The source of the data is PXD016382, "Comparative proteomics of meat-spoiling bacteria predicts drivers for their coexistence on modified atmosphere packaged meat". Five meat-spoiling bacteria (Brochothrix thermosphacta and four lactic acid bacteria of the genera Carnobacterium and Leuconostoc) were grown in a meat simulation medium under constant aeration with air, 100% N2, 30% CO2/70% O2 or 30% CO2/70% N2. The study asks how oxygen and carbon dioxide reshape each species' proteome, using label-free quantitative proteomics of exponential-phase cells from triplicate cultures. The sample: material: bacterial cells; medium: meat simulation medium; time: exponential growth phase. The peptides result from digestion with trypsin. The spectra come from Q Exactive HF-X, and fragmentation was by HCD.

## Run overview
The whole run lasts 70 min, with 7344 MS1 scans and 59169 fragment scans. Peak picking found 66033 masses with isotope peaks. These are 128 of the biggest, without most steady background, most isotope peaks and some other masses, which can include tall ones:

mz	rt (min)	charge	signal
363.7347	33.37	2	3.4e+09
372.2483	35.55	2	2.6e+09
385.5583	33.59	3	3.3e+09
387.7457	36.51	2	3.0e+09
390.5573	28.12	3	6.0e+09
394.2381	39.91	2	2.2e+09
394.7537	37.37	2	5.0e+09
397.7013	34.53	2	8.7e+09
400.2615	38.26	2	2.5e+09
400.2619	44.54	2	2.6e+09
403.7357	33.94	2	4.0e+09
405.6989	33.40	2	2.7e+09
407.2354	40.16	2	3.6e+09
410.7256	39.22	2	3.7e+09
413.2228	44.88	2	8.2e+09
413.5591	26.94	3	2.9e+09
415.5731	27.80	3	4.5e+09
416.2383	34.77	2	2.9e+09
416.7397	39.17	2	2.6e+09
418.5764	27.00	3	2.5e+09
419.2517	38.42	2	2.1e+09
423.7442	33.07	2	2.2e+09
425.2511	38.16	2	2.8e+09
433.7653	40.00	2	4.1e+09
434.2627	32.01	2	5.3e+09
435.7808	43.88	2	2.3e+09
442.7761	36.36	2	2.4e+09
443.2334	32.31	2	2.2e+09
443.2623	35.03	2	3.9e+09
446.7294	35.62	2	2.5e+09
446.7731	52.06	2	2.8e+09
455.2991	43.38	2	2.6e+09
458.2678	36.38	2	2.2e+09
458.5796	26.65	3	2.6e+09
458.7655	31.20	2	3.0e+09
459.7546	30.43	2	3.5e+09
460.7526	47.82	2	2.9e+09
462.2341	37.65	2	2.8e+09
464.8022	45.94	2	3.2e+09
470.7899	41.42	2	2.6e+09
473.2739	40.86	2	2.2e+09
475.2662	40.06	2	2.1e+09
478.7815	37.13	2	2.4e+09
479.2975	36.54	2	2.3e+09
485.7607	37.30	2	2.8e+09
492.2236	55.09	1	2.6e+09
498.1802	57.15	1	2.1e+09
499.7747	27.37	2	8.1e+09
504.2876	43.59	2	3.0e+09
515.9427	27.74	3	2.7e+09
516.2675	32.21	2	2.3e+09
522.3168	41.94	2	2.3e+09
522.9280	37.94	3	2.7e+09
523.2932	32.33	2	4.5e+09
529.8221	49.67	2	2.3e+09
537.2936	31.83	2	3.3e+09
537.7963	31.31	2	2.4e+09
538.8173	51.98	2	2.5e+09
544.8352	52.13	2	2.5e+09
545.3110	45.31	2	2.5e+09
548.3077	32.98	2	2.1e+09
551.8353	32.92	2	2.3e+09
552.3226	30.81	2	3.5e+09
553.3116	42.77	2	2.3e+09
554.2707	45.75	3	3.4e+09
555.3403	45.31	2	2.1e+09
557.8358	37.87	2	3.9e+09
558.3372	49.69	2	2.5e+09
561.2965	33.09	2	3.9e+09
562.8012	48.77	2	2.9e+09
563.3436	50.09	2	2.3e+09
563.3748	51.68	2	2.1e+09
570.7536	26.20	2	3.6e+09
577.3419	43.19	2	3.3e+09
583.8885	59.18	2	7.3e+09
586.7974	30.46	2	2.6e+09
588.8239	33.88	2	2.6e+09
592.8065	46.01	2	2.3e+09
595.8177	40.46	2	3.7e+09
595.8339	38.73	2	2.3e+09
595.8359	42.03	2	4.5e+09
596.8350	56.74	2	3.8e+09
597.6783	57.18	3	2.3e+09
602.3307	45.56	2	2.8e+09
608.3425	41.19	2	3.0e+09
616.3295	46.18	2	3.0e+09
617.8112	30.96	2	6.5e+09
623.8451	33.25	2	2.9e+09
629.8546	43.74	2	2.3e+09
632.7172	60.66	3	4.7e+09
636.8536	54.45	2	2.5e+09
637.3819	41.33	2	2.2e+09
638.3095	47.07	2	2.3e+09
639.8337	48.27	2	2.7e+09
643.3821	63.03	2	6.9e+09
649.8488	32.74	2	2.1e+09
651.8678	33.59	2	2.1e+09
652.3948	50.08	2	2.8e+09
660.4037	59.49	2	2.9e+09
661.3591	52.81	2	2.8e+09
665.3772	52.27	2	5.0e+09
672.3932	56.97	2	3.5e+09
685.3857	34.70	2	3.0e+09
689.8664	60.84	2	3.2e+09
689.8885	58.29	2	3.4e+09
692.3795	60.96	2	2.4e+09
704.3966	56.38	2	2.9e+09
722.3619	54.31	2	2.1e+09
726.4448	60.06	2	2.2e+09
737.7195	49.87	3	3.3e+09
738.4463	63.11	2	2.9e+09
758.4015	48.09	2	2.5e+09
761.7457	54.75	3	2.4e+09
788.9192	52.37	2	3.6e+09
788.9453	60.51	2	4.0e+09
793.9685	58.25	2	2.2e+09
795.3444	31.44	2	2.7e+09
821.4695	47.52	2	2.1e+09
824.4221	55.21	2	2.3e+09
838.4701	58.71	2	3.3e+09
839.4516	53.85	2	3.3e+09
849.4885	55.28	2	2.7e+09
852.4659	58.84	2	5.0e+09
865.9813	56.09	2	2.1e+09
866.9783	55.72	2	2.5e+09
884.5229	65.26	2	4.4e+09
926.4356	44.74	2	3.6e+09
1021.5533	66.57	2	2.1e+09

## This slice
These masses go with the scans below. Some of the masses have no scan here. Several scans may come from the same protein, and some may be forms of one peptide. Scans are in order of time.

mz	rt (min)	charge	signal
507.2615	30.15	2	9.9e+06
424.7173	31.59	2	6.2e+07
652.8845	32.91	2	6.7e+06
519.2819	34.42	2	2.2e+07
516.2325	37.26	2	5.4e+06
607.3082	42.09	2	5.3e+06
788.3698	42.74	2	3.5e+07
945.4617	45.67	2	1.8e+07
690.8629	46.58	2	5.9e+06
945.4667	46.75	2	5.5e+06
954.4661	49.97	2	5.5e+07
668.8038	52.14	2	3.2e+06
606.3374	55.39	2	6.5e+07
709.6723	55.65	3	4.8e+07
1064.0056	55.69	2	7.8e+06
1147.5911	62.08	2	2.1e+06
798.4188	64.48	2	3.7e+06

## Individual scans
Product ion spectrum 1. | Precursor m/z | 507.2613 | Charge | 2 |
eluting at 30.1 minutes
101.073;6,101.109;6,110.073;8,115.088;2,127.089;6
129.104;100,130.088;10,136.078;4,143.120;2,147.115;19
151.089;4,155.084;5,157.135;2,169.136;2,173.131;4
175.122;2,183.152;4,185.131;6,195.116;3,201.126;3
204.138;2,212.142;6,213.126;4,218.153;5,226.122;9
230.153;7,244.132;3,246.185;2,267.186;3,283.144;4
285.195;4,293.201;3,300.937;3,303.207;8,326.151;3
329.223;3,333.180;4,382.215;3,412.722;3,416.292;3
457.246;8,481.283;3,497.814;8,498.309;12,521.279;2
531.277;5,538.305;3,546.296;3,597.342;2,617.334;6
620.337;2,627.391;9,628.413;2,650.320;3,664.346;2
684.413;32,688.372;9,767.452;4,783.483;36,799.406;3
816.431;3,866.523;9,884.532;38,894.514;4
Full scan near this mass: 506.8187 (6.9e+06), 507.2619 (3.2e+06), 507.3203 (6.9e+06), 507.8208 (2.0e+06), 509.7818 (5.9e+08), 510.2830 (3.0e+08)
Candidates, best first:
#1 (+43.01)-GPQAANVDKA	about even, 40%
#2 other	about even, 60%
From: Cold-shock protein (cspC, A0A1D2L855), if the peptide is right
Peaks accounted for:
- 101.073: immonium Q
- 101.109: immonium K
- 201.126: y(2)-NH3
- 218.153: y(2)
- 326.151: b(3)
- 333.180: y(3)
- 457.246: y(9) 2+
- 546.296: y(5)
- 617.334: y(6)
- 688.372: y(7)
- 799.406: y(8)-NH3
- 816.431: y(8)

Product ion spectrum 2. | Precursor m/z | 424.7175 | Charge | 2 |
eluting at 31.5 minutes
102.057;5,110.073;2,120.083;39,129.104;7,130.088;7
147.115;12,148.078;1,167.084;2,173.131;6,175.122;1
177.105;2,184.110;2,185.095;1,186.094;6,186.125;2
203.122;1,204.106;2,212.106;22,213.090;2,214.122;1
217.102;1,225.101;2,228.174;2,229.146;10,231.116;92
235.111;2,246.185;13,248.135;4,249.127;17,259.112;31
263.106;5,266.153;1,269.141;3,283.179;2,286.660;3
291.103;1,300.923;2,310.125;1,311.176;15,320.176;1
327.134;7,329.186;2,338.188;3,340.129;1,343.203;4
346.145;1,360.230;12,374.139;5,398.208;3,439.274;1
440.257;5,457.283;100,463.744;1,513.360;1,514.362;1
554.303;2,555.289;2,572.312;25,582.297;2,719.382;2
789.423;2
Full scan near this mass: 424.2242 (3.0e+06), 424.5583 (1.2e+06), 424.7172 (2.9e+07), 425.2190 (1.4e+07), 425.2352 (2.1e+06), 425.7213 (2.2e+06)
Candidates, best first:
#1 EFDPNVK	almost certain, 99%
From: Nitroreductase family protein (ydgI, A0A1D2KAH3)
Peaks accounted for:
- 102.057: a(1)
- 120.083: immonium F
- 129.104: y(1)-H2O
- 130.088: y(1)-NH3
- 147.115: y(1)
- 184.110: int(PN-CO)
- 185.095: int(DP-CO)
- 186.125: int(NV-CO)
- 212.106: int(PN)
- 213.090: int(DP)
- 214.122: int(NV)
- 228.174: y(2)-H2O
- 229.146: y(4) 2+
- 235.111: int(FD-CO)
- 246.185: y(2)
- 249.127: a(2)
- 259.112: b(2)-H2O
- 263.106: int(FD)
- 286.660: y(5) 2+
- 311.176: int(PNV)
- 327.134: int(DPN)
- 343.203: y(3)-NH3
- 360.230: y(3)
- 374.139: b(3)-H2O
- 439.274: y(4)-H2O
- 440.257: y(4)-NH3
- 457.283: y(4)
- 554.303: y(5)-H2O
- 555.289: y(5)-NH3
- 572.312: y(5)
- 719.382: y(6)

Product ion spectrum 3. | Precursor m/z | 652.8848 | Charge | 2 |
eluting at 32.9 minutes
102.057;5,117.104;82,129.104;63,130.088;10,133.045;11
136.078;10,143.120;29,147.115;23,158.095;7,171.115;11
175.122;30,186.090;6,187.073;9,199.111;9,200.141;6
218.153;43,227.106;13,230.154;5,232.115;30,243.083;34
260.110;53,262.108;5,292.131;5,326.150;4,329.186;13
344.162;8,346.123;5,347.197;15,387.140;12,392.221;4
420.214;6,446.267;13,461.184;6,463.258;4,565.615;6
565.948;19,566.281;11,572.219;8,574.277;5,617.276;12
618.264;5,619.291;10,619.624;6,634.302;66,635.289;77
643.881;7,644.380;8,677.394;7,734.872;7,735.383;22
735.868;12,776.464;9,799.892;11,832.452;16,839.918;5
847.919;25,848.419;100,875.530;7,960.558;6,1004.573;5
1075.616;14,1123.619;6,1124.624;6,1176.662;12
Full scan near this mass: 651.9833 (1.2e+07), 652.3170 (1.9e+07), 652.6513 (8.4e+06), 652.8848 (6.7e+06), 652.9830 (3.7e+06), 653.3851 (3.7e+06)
Candidates, best first:
#1 KTAEVVTIASSAK	highly likely, 90%
From: Phosphoserine aminotransferase (serC, A0A1D2KSX2)
Peaks accounted for:
- 102.057: immonium E
- 129.104: y(1)-H2O
- 130.088: y(1)-NH3
- 147.115: y(1)
- 200.141: y(2)-H2O
- 218.153: y(2)
- 230.154: b(2)
- 392.221: y(4)
- 463.258: y(5)
- 643.881: precursor-H2O 2+
- 644.380: precursor-H2O 2+ isotope
- 677.394: y(7)
- 776.464: y(8)
- 875.530: y(9)
- 1004.573: y(10)
- 1075.616: y(11)
- 1176.662: y(12)
Looks chimeric with: VC(+57.02)PEC(+57.02)GQYKGETVVEAK [z=3] - b(2) 260.110, y(3) 347.197, y(4) 446.267, y(8) 832.452, y(10) 1123.619

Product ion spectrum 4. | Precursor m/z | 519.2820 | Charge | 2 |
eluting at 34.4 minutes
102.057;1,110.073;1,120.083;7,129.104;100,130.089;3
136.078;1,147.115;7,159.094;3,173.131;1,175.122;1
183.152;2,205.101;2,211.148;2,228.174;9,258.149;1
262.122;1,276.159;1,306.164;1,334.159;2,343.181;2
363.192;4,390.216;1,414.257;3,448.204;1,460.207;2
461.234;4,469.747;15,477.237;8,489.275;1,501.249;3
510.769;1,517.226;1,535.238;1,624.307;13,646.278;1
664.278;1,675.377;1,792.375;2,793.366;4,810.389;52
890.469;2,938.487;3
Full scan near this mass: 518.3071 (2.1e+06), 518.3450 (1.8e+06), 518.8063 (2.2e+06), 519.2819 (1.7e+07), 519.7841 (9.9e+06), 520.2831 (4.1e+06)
Candidates, best first:
#1 VKWFNSEK	almost certain, 99%
From: Cold-shock protein (cspC, A0A1D2L855)
Peaks accounted for:
- 102.057: immonium E
- 120.083: immonium F
- 129.104: y(1)-H2O
- 130.089: y(1)-NH3
- 147.115: y(1)
- 159.094: immonium W
- 211.148: b(2)-NH3
- 228.174: b(2)
- 258.149: y(2)-H2O
- 262.122: int(FN)
- 276.159: y(2)
- 306.164: int(WF-CO)
- 334.159: int(WF)
- 363.192: y(3)
- 414.257: b(3)
- 448.204: int(WFN)
- 460.207: y(4)-NH3
- 461.234: y(7)-NH3 2+
- 469.747: y(7) 2+
- 477.237: y(4)
- 510.769: precursor-NH3 2+
- 535.238: int(WFNS)
- 624.307: y(5)
- 675.377: b(5)
- 792.375: y(6)-H2O
- 793.366: y(6)-NH3
- 810.389: y(6)
- 938.487: y(7)

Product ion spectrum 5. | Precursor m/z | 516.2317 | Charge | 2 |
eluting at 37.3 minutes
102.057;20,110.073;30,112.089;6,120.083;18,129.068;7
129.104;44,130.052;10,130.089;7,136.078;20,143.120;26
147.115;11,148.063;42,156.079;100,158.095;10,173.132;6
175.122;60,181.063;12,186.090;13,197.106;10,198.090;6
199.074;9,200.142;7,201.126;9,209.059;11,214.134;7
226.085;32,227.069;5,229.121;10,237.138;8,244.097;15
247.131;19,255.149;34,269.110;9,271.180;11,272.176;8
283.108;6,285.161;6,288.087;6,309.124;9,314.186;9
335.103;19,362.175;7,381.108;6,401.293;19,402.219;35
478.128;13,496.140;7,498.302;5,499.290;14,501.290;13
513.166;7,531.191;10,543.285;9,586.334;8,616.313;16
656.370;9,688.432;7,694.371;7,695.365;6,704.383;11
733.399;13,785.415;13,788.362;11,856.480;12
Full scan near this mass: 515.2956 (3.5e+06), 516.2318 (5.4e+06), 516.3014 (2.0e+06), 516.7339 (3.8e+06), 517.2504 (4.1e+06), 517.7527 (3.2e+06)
Candidates, best first:
#1 ENGDDVFVH	almost certain, 99%
From: Cold-shock protein (cspC, A0A1D2L855)
Peaks accounted for:
- 102.057: a(1)
- 110.073: immonium H
- 120.083: immonium F
- 156.079: y(1)
- 226.085: b(2)-H2O
- 227.069: b(2)-NH3
- 237.138: y(2)-H2O
- 244.097: b(2)
- 255.149: y(2)
- 283.108: b(3)-H2O
- 288.087: int(GDD)
- 362.175: int(DVF)
- 402.219: y(3)
- 501.290: y(4)
- 513.166: b(5)-H2O
- 616.313: y(5)
- 788.362: y(7)

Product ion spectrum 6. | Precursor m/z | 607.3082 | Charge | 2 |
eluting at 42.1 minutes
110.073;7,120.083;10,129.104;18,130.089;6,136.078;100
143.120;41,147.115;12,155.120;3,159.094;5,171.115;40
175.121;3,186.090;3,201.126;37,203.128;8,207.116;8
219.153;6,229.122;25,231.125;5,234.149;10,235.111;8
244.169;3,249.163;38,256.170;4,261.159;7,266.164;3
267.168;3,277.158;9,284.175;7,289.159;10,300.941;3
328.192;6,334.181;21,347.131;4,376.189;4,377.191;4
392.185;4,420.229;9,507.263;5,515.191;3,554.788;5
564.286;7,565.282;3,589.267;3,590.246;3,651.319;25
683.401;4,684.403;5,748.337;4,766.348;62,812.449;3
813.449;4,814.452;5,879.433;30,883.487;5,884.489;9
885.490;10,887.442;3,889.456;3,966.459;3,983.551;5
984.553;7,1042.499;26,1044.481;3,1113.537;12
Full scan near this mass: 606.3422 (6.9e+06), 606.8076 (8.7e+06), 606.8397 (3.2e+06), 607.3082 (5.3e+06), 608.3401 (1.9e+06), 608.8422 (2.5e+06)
Candidates, best first:
#1 VAYIDSGSWSK isolated at M+1	almost certain, 99%
From: Phosphoserine aminotransferase (serC, A0A1D2KSX2)
Peaks accounted for:
- 129.104: y(1)-H2O
- 130.089: y(1)-NH3
- 136.078: immonium Y
- 143.120: a(2)
- 147.115: y(1)
- 159.094: immonium W
- 171.115: b(2)
- 201.126: int(ID-CO)
- 207.116: int(AY-CO)
- 229.122: int(ID)
- 234.149: y(2)
- 235.111: int(AY)
- 249.163: int(YI-CO)
- 277.158: int(YI)
- 334.181: b(3)
- 392.185: int(YID)
- 420.229: y(3)
- 507.263: y(4)
- 564.286: y(5)
- 651.319: y(6)
- 748.337: y(7)-H2O
- 766.348: y(7)
- 879.433: y(8)
- 1042.499: y(9)
- 1113.537: y(10)

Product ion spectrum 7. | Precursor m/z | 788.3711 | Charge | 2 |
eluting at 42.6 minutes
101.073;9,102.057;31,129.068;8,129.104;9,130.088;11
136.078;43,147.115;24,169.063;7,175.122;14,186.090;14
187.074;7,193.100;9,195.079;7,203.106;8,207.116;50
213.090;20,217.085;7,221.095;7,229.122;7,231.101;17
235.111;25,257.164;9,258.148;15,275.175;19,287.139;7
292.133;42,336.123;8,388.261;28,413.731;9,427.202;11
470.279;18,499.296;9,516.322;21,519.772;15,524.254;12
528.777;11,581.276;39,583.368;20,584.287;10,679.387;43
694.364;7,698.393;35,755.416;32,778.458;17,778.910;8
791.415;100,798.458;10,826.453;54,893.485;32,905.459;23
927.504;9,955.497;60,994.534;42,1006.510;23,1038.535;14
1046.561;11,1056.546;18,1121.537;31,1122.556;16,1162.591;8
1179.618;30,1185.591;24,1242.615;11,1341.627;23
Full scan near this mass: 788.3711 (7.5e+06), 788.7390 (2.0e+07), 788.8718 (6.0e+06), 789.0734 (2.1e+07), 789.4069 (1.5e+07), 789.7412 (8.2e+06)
Candidates, best first:
#1 AYGYDTNPIGGYER	almost certain, 99%
From: Nitroreductase family protein (ydgI, A0A1D2KAH3)
Peaks accounted for:
- 102.057: immonium E
- 136.078: immonium Y
- 175.122: y(1)
- 207.116: a(2)
- 235.111: b(2)
- 287.139: y(2)-NH3
- 292.133: b(3)
- 336.123: int(GYD)
- 524.254: y(4)
- 581.276: y(5)
- 694.364: y(6)
- 791.415: y(7)
- 905.459: y(8)
- 1006.510: y(9)
- 1121.537: y(10)
- 1341.627: y(12)
Looks chimeric with: RIAEIDGAETEGQTDVYQLQK [z=3] - y(1) 147.115, y(2) 275.175, y(3) 388.261, b(4) 470.279, y(4) 516.322, b(5) 583.368, y(5) 679.387, b(6) 698.393, b(7) 755.416, y(6) 778.458, b(8) 826.453, y(7) 893.485, b(9) 955.497, y(8) 994.534, b(10) 1056.546, y(10) 1179.618, b(11) 1185.591, b(12) 1242.615

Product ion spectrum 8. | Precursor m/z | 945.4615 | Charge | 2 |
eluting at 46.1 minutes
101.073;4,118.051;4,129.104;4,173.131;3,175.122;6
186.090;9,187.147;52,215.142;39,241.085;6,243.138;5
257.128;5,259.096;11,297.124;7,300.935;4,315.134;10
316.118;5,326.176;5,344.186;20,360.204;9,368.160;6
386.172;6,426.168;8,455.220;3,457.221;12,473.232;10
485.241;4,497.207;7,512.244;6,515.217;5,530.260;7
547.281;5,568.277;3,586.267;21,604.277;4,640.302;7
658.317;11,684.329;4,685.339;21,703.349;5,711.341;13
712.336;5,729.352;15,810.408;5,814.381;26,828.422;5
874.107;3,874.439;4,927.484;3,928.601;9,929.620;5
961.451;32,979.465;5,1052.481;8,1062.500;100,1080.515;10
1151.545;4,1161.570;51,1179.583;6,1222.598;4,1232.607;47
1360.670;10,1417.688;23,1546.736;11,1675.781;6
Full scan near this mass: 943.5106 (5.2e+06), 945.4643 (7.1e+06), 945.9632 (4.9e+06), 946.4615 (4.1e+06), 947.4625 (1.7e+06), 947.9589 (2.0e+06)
Candidates, best first:
#1 TLEEGQAVTFEVED(-18.01)GQR	highly likely, 85%
#2 other	less likely, 15%
From: Cold-shock protein (cspC, A0A1D2L855)
Peaks accounted for:
- 101.073: immonium Q
- 175.122: y(1)
- 186.090: int(GQ)
- 187.147: a(2)
- 215.142: b(2)
- 241.085: int(EE-H2O)
- 243.138: int(LE)
- 257.128: int(GQA)
- 259.096: int(EE)
- 297.124: int(EGQ-H2O)
- 315.134: int(EGQ)
- 316.118: int(EEG)
- 326.176: b(3)-H2O
- 344.186: b(3)
- 360.204: y(3)
- 386.172: int(EGQA)
- 455.220: b(4)-H2O
- 457.221: y(4)
- 473.232: b(4)
- 512.244: b(5)-H2O
- 586.267: y(5)
- 640.302: b(6)-H2O
- 658.317: b(6)
- 685.339: y(6)
- 711.341: b(7)-H2O
- 729.352: b(7)
- 810.408: b(8)-H2O
- 814.381: y(7)
- 828.422: b(8)
- 961.451: y(8)
- 1062.500: y(9)
- 1161.570: y(10)
- 1232.607: y(11)
- 1360.670: y(12)
- 1417.688: y(13)
- 1546.736: y(14)
- 1675.781: y(15)

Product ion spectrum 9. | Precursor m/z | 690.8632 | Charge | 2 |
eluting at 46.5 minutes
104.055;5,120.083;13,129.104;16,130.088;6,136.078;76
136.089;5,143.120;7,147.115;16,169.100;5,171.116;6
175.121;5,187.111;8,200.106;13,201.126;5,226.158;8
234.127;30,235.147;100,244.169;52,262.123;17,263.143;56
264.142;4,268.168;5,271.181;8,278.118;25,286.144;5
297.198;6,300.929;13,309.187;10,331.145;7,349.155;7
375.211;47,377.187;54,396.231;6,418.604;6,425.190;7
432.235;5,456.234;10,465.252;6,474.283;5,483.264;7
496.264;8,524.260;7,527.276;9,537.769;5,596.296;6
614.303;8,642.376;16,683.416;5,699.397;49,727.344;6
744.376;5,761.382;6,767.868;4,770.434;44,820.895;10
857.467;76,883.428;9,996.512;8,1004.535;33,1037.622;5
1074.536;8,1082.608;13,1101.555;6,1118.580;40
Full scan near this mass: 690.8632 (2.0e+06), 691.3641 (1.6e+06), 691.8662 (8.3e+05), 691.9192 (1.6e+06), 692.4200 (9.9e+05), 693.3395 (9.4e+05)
Candidates, best first:
#1 VYNFSAGPAVMPK	almost certain, 99%
From: Phosphoserine aminotransferase (serC, A0A1D2KSX2)
Peaks accounted for:
- 104.055: immonium M
- 120.083: immonium F
- 129.104: y(1)-H2O
- 130.088: y(1)-NH3
- 136.078: immonium Y
- 143.120: int(AV-CO)
- 147.115: y(1)
- 169.100: int(PA)
- 171.116: int(AV)
- 226.158: y(2)-H2O
- 234.127: int(NF-CO)
- 235.147: a(2)
- 244.169: y(2)
- 262.123: int(NF)
- 263.143: b(2)
- 268.168: int(PAV)
- 278.118: int(YN)
- 331.145: int(NFS-H2O)
- 349.155: int(NFS)
- 375.211: y(3)
- 377.187: b(3)
- 425.190: int(YNF)
- 474.283: y(4)
- 496.264: a(4)
- 524.260: b(4)
- 642.376: y(6)
- 699.397: y(7)
- 770.434: y(8)
- 857.467: y(9)
- 1004.535: y(10)
- 1101.555: y(11)-NH3
- 1118.580: y(11)

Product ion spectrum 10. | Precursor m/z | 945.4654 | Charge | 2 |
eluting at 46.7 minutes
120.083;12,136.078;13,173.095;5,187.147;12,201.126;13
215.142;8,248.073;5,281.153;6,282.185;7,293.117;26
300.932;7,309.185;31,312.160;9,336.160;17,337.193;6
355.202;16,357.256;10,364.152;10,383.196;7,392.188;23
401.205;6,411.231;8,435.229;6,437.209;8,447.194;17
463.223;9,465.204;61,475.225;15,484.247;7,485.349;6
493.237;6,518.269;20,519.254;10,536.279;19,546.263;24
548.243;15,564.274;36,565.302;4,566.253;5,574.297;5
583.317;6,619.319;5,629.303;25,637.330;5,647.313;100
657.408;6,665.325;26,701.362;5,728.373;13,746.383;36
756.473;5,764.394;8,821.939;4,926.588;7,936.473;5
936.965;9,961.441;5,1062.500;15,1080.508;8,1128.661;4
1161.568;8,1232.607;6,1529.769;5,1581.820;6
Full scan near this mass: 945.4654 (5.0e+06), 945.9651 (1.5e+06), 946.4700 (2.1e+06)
Candidates, best first:
#1 TLEEGQAVTFE(-18.01)VEDGQR	less likely, 15%
#2 TLEEGQAVTFEVE(-18.01)DGQR	less likely, 15%
#3 other	more likely than not, 70%
From: Cold-shock protein (cspC, A0A1D2L855), if the peptide is right
Peaks accounted for (top candidate):
- 120.083: immonium F
- 187.147: a(2)
- 215.142: b(2)
- 961.441: y(8)
- 1062.500: y(9)
- 1161.568: y(10)
- 1232.607: y(11)

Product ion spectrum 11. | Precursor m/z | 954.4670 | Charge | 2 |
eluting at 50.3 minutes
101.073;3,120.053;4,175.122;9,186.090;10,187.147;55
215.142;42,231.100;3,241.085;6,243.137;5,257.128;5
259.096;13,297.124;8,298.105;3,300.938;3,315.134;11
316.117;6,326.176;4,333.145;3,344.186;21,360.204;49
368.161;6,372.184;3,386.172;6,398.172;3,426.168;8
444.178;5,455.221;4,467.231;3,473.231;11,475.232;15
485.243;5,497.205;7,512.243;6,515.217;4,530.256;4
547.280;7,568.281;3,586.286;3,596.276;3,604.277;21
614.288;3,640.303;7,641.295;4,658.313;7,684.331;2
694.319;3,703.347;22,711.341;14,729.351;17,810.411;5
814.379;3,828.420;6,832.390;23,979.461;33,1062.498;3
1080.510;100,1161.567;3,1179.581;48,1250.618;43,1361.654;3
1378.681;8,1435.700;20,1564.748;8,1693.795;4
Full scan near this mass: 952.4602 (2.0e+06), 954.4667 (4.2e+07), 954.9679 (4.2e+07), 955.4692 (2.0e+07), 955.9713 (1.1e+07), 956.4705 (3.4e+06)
Compared with scan 8, the neutral mass is about 18.01 Da heavier. The peaks in common include that scan's b(2), b(3), b(4), b(6), b(7), b(8), y(1) and y(3). Shifted by that mass: scan 8's y(4) to 475.232, y(5) to 604.277, y(6) to 703.347, y(7) to 832.390, y(8) to 979.461.
Candidates, best first:
#1 TLEEGQAVTFEVEDGQR	almost certain, 99%
From: Cold-shock protein (cspC, A0A1D2L855)
Peaks accounted for:
- 101.073: immonium Q
- 175.122: y(1)
- 186.090: int(GQ)
- 187.147: a(2)
- 215.142: b(2)
- 231.100: int(EE-CO)
- 241.085: int(EE-H2O)
- 243.137: int(LE)
- 257.128: int(GQA)
- 259.096: int(EE)
- 297.124: int(EGQ-H2O)
- 315.134: int(EGQ)
- 316.117: int(EEG)
- 326.176: b(3)-H2O
- 344.186: b(3)
- 360.204: y(3)
- 372.184: int(LEE)
- 386.172: int(EGQA)
- 444.178: int(EEGQ)
- 455.221: b(4)-H2O
- 473.231: b(4)
- 475.232: y(4)
- 512.243: b(5)-H2O
- 530.256: b(5)
- 604.277: y(5)
- 640.303: b(6)-H2O
- 658.313: b(6)
- 703.347: y(6)
- 711.341: b(7)-H2O
- 729.351: b(7)
- 810.411: b(8)-H2O
- 814.379: y(7)-H2O
- 828.420: b(8)
- 832.390: y(7)
- 979.461: y(8)
- 1062.498: y(9)-H2O
- 1080.510: y(9)
- 1161.567: y(10)-H2O
- 1179.581: y(10)
- 1250.618: y(11)
- 1361.654: y(12)-NH3
- 1378.681: y(12)
- 1435.700: y(13)
- 1564.748: y(14)
- 1693.795: y(15)

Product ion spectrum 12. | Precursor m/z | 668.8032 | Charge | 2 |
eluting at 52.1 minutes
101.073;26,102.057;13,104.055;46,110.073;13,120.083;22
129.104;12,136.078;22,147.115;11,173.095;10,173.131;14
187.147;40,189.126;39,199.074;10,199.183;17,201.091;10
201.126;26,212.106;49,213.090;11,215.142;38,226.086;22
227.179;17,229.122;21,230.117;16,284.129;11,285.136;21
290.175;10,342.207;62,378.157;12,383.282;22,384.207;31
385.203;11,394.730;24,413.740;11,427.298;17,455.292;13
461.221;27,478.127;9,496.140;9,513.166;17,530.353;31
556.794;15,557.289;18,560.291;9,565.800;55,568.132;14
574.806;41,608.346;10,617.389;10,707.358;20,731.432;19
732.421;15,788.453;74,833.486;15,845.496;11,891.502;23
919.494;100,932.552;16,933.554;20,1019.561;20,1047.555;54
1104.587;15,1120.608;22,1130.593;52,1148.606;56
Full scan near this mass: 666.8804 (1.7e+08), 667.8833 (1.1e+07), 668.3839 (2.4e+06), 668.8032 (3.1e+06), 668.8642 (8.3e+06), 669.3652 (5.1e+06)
Relative to scan 5, this peptide measures about 305.14 Da heavier. Shifted by that mass: that scan's y(1) to 461.221 (y(4) here), y(2) to 560.291 (y(5) here), y(3) to 707.358 (y(6) here).
Candidates, best first:
#1 ENGDDVFVHFSA	more likely than not, 70%
#2 other	less likely, 30%
From: Cold-shock protein (cspC, A0A1D2L855), if the peptide is right
Peaks accounted for:
- 102.057: a(1)
- 110.073: immonium H
- 120.083: immonium F
- 226.086: b(2)-H2O
- 461.221: y(4)
- 513.166: b(5)-H2O
- 560.291: y(5)
- 707.358: y(6)

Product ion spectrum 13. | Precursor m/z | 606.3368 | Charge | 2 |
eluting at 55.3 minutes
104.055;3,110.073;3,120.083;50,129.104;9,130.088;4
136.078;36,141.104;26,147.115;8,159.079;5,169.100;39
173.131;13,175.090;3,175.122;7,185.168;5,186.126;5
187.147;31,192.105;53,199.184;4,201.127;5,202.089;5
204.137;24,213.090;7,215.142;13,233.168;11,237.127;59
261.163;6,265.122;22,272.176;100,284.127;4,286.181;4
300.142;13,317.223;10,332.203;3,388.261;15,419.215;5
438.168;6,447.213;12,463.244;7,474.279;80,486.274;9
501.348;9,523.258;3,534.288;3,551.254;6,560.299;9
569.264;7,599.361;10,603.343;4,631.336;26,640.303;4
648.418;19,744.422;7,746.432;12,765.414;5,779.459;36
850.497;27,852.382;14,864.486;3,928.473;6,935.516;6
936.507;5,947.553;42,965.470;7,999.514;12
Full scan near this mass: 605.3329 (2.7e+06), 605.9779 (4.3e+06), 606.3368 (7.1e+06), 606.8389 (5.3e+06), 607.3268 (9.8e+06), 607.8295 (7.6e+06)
Candidates, best first:
#1 YTPAMFIAIGK	almost certain, 99%
From: Nitroreductase family protein (ydgI, A0A1D2KAH3)
Peaks accounted for:
- 104.055: immonium M
- 120.083: immonium F
- 129.104: y(1)-H2O
- 130.088: y(1)-NH3
- 136.078: immonium Y
- 141.104: int(PA-CO)
- 147.115: y(1)
- 169.100: int(PA)
- 186.126: y(2)-H2O
- 204.137: y(2)
- 233.168: int(FI-CO)
- 237.127: a(2)
- 261.163: int(FI)
- 265.122: b(2)
- 300.142: int(PAM)
- 317.223: y(3)
- 332.203: int(FIA)
- 388.261: y(4)
- 447.213: int(PAMF)
- 463.244: int(AMFI)
- 474.279: y(9) 2+
- 501.348: y(5)
- 560.299: int(PAMFI)
- 631.336: int(PAMFIA)
- 648.418: y(6)
- 779.459: y(7)
- 850.497: y(8)
- 947.553: y(9)
Looks chimeric with: TLAYLM(+15.99)NMLK [z=2] - b(2) 215.142, b(3) 286.181, y(6) 765.414, y(7) 928.473, y(8) 999.514

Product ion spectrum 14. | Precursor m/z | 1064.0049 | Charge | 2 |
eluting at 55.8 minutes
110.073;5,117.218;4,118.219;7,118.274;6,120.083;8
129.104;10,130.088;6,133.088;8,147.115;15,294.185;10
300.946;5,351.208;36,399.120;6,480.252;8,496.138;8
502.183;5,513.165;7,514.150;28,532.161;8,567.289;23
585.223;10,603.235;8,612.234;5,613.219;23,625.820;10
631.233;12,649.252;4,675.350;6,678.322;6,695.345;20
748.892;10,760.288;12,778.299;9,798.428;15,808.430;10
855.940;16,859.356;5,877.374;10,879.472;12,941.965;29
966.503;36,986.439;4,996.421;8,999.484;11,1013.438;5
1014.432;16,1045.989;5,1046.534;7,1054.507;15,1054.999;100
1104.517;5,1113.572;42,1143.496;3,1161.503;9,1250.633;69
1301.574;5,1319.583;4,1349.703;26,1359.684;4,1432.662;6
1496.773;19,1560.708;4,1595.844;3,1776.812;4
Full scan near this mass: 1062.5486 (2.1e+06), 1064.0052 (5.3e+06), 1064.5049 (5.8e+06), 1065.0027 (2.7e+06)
Candidates, best first:
#1 EN(+0.98)GDDVFVHFSAIQSEGFK	almost certain, 99%
From: Cold-shock protein (cspC, A0A1D2L855)
Peaks accounted for:
- 110.073: immonium H
- 120.083: immonium F
- 129.104: y(1)-H2O
- 130.088: y(1)-NH3
- 147.115: y(1)
- 294.185: y(2)
- 351.208: y(3)
- 399.120: b(4)-H2O
- 480.252: y(4)
- 514.150: b(5)-H2O
- 532.161: b(5)
- 567.289: y(5)
- 603.235: a(6)
- 613.219: b(6)-H2O
- 625.820: y(11) 2+
- 631.233: b(6)
- 675.350: y(12) 2+
- 678.322: y(6)-NH3
- 695.345: y(6)
- 748.892: y(13) 2+
- 760.288: b(7)-H2O
- 778.299: b(7)
- 798.428: y(14) 2+
- 808.430: y(7)
- 855.940: y(15) 2+
- 859.356: b(8)-H2O
- 877.374: b(8)
- 879.472: y(8)
- 941.965: y(17) 2+
- 966.503: y(9)
- 986.439: a(9)
- 996.421: b(9)-H2O
- 999.484: y(18) 2+
- 1014.432: b(9)
- 1054.999: precursor-H2O 2+
- 1113.572: y(10)
- 1143.496: b(10)-H2O
- 1161.503: b(10)
- 1250.633: y(11)
- 1301.574: b(12)-H2O
- 1319.583: b(12)
- 1349.703: y(12)
- 1432.662: b(13)
- 1496.773: y(13)
- 1560.708: b(14)
- 1595.844: y(14)
- 1776.812: b(16)

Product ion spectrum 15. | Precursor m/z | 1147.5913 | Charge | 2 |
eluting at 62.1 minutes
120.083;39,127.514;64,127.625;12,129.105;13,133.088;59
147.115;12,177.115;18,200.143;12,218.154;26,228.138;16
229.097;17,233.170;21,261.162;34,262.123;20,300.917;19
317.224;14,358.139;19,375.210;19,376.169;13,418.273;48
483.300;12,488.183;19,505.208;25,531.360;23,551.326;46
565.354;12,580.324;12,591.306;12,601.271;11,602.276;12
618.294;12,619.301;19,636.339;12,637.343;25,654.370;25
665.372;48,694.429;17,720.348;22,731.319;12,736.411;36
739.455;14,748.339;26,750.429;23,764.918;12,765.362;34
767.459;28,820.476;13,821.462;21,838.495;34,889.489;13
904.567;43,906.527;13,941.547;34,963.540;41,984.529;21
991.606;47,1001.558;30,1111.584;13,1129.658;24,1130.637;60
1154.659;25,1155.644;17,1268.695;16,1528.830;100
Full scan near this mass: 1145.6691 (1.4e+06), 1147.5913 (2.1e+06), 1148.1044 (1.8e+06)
Candidates, best first:
#1 FLFNNEPYNYSPLYITVAK isolated at M+1	about even, 60%
#2 FLFNN(+0.98)EPYNYSPLYITVAK	less likely, 15%
#3 FLFN(+0.98)NEPYNYSPLYITVAK	less likely, 15%
From: Amino acid ABC transporter substrate-binding protein (tcyJ, A0A1D2LMI6)
Peaks accounted for (top candidate):
- 120.083: immonium F
- 129.105: y(1)-H2O
- 147.115: y(1)
- 200.143: y(2)-H2O
- 218.154: y(2)
- 233.170: a(2)
- 261.162: b(2)
- 317.224: y(3)
- 358.139: int(NNE)
- 375.210: int(LFN)
- 376.169: int(FNN)
- 418.273: y(4)
- 531.360: y(5)
- 619.301: b(5)-NH3
- 694.429: y(6)
- 748.339: b(6)-NH3
- 764.918: y(13) 2+
- 765.362: b(6)
- 904.567: y(8)
- 991.606: y(9)
- 1154.659: y(10)
- 1268.695: y(11)
- 1528.830: y(13)

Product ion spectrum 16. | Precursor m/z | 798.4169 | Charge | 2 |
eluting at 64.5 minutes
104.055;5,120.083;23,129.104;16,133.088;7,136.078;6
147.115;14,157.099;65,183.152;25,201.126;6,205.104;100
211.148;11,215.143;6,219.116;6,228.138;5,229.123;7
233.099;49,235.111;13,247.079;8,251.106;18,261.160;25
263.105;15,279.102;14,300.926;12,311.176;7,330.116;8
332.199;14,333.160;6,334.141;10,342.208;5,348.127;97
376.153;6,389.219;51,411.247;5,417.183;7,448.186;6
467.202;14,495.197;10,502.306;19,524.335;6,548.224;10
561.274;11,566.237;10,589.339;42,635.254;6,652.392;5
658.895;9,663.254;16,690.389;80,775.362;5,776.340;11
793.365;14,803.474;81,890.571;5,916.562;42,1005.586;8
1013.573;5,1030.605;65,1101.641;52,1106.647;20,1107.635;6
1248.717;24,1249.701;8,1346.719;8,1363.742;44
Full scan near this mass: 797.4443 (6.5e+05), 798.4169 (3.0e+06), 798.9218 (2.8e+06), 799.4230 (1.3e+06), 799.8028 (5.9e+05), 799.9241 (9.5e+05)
Candidates, best first:
#1 TMDFANLLTSLGANK	almost certain, 99%
From: Amino acid ABC transporter substrate-binding protein (tcyJ, A0A1D2LMI6)
Peaks accounted for:
- 104.055: immonium M
- 120.083: immonium F
- 129.104: y(1)-H2O
- 147.115: y(1)
- 201.126: int(SL)
- 205.104: a(2)
- 215.143: int(LT)
- 219.116: int(FA)
- 228.138: int(NL)
- 233.099: b(2)
- 235.111: int(DF-CO)
- 247.079: int(MD)
- 261.160: y(2)
- 263.105: int(DF)
- 330.116: b(3)-H2O
- 332.199: y(3)
- 333.160: int(FAN)
- 348.127: b(3)
- 389.219: y(4)
- 448.186: int(DFAN)
- 467.202: a(4)
- 495.197: b(4)
- 502.306: y(5)
- 548.224: b(5)-H2O
- 566.237: b(5)
- 589.339: y(6)
- 663.254: b(6)-NH3
- 690.389: y(7)
- 775.362: b(7)-H2O
- 776.340: b(7)-NH3
- 793.365: b(7)
- 803.474: y(8)
- 916.562: y(9)
- 1013.573: y(10)-NH3
- 1030.605: y(10)
- 1101.641: y(11)
- 1248.717: y(12)
- 1346.719: y(13)-NH3
- 1363.742: y(13)

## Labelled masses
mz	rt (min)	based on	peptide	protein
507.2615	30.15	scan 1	(+43.01)-GPQAANVDKA (only a guess)	cspC, if the peptide is right
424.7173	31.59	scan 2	EFDPNVK	ydgI
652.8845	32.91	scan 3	KTAEVVTIASSAK	serC
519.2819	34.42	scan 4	VKWFNSEK	cspC
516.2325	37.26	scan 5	ENGDDVFVH	cspC
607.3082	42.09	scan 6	VAYIDSGSWSK isolated at M+1	serC
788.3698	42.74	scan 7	AYGYDTNPIGGYER	ydgI
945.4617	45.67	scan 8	TLEEGQAVTFEVED(-18.01)GQR	cspC
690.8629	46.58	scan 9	VYNFSAGPAVMPK	serC
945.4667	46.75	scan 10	TLEEGQAVTFE(-18.01)VEDGQR (only a guess)	cspC, if the peptide is right
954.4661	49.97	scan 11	TLEEGQAVTFEVEDGQR	cspC
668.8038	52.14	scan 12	ENGDDVFVHFSA (uncertain)	cspC, if the peptide is right
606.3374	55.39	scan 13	YTPAMFIAIGK	ydgI
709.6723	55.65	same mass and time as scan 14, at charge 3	EN(+0.98)GDDVFVHFSAIQSEGFK	cspC
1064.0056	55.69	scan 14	EN(+0.98)GDDVFVHFSAIQSEGFK	cspC
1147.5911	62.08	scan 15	FLFNNEPYNYSPLYITVAK isolated at M+1 (uncertain)	tcyJ
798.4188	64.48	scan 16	TMDFANLLTSLGANK	tcyJ

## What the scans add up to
- Scans 2, 7 and 13: 3 peptides of Nitroreductase family protein (ydgI, A0A1D2KAH3). These scans cover residues 19-25, 152-165 and 179-189 of its 218 residues.
- Scans 3, 6 and 9: 3 peptides of Phosphoserine aminotransferase (serC, A0A1D2KSX2). These scans cover residues 5-17, 94-104 and 112-124 of its 367 residues.
- Scans 4, 5, 8, 11 and 14: 4 peptides of Cold-shock protein (cspC, A0A1D2L855). These scans cover residues 6-13 and 21-56 of its 66 residues. Scans 1, 10 and 12 may belong here too.
- Scans 15 and 16: 2 peptides of Amino acid ABC transporter substrate-binding protein (tcyJ, A0A1D2LMI6). These scans cover residues 79-93 and 111-129 of its 268 residues.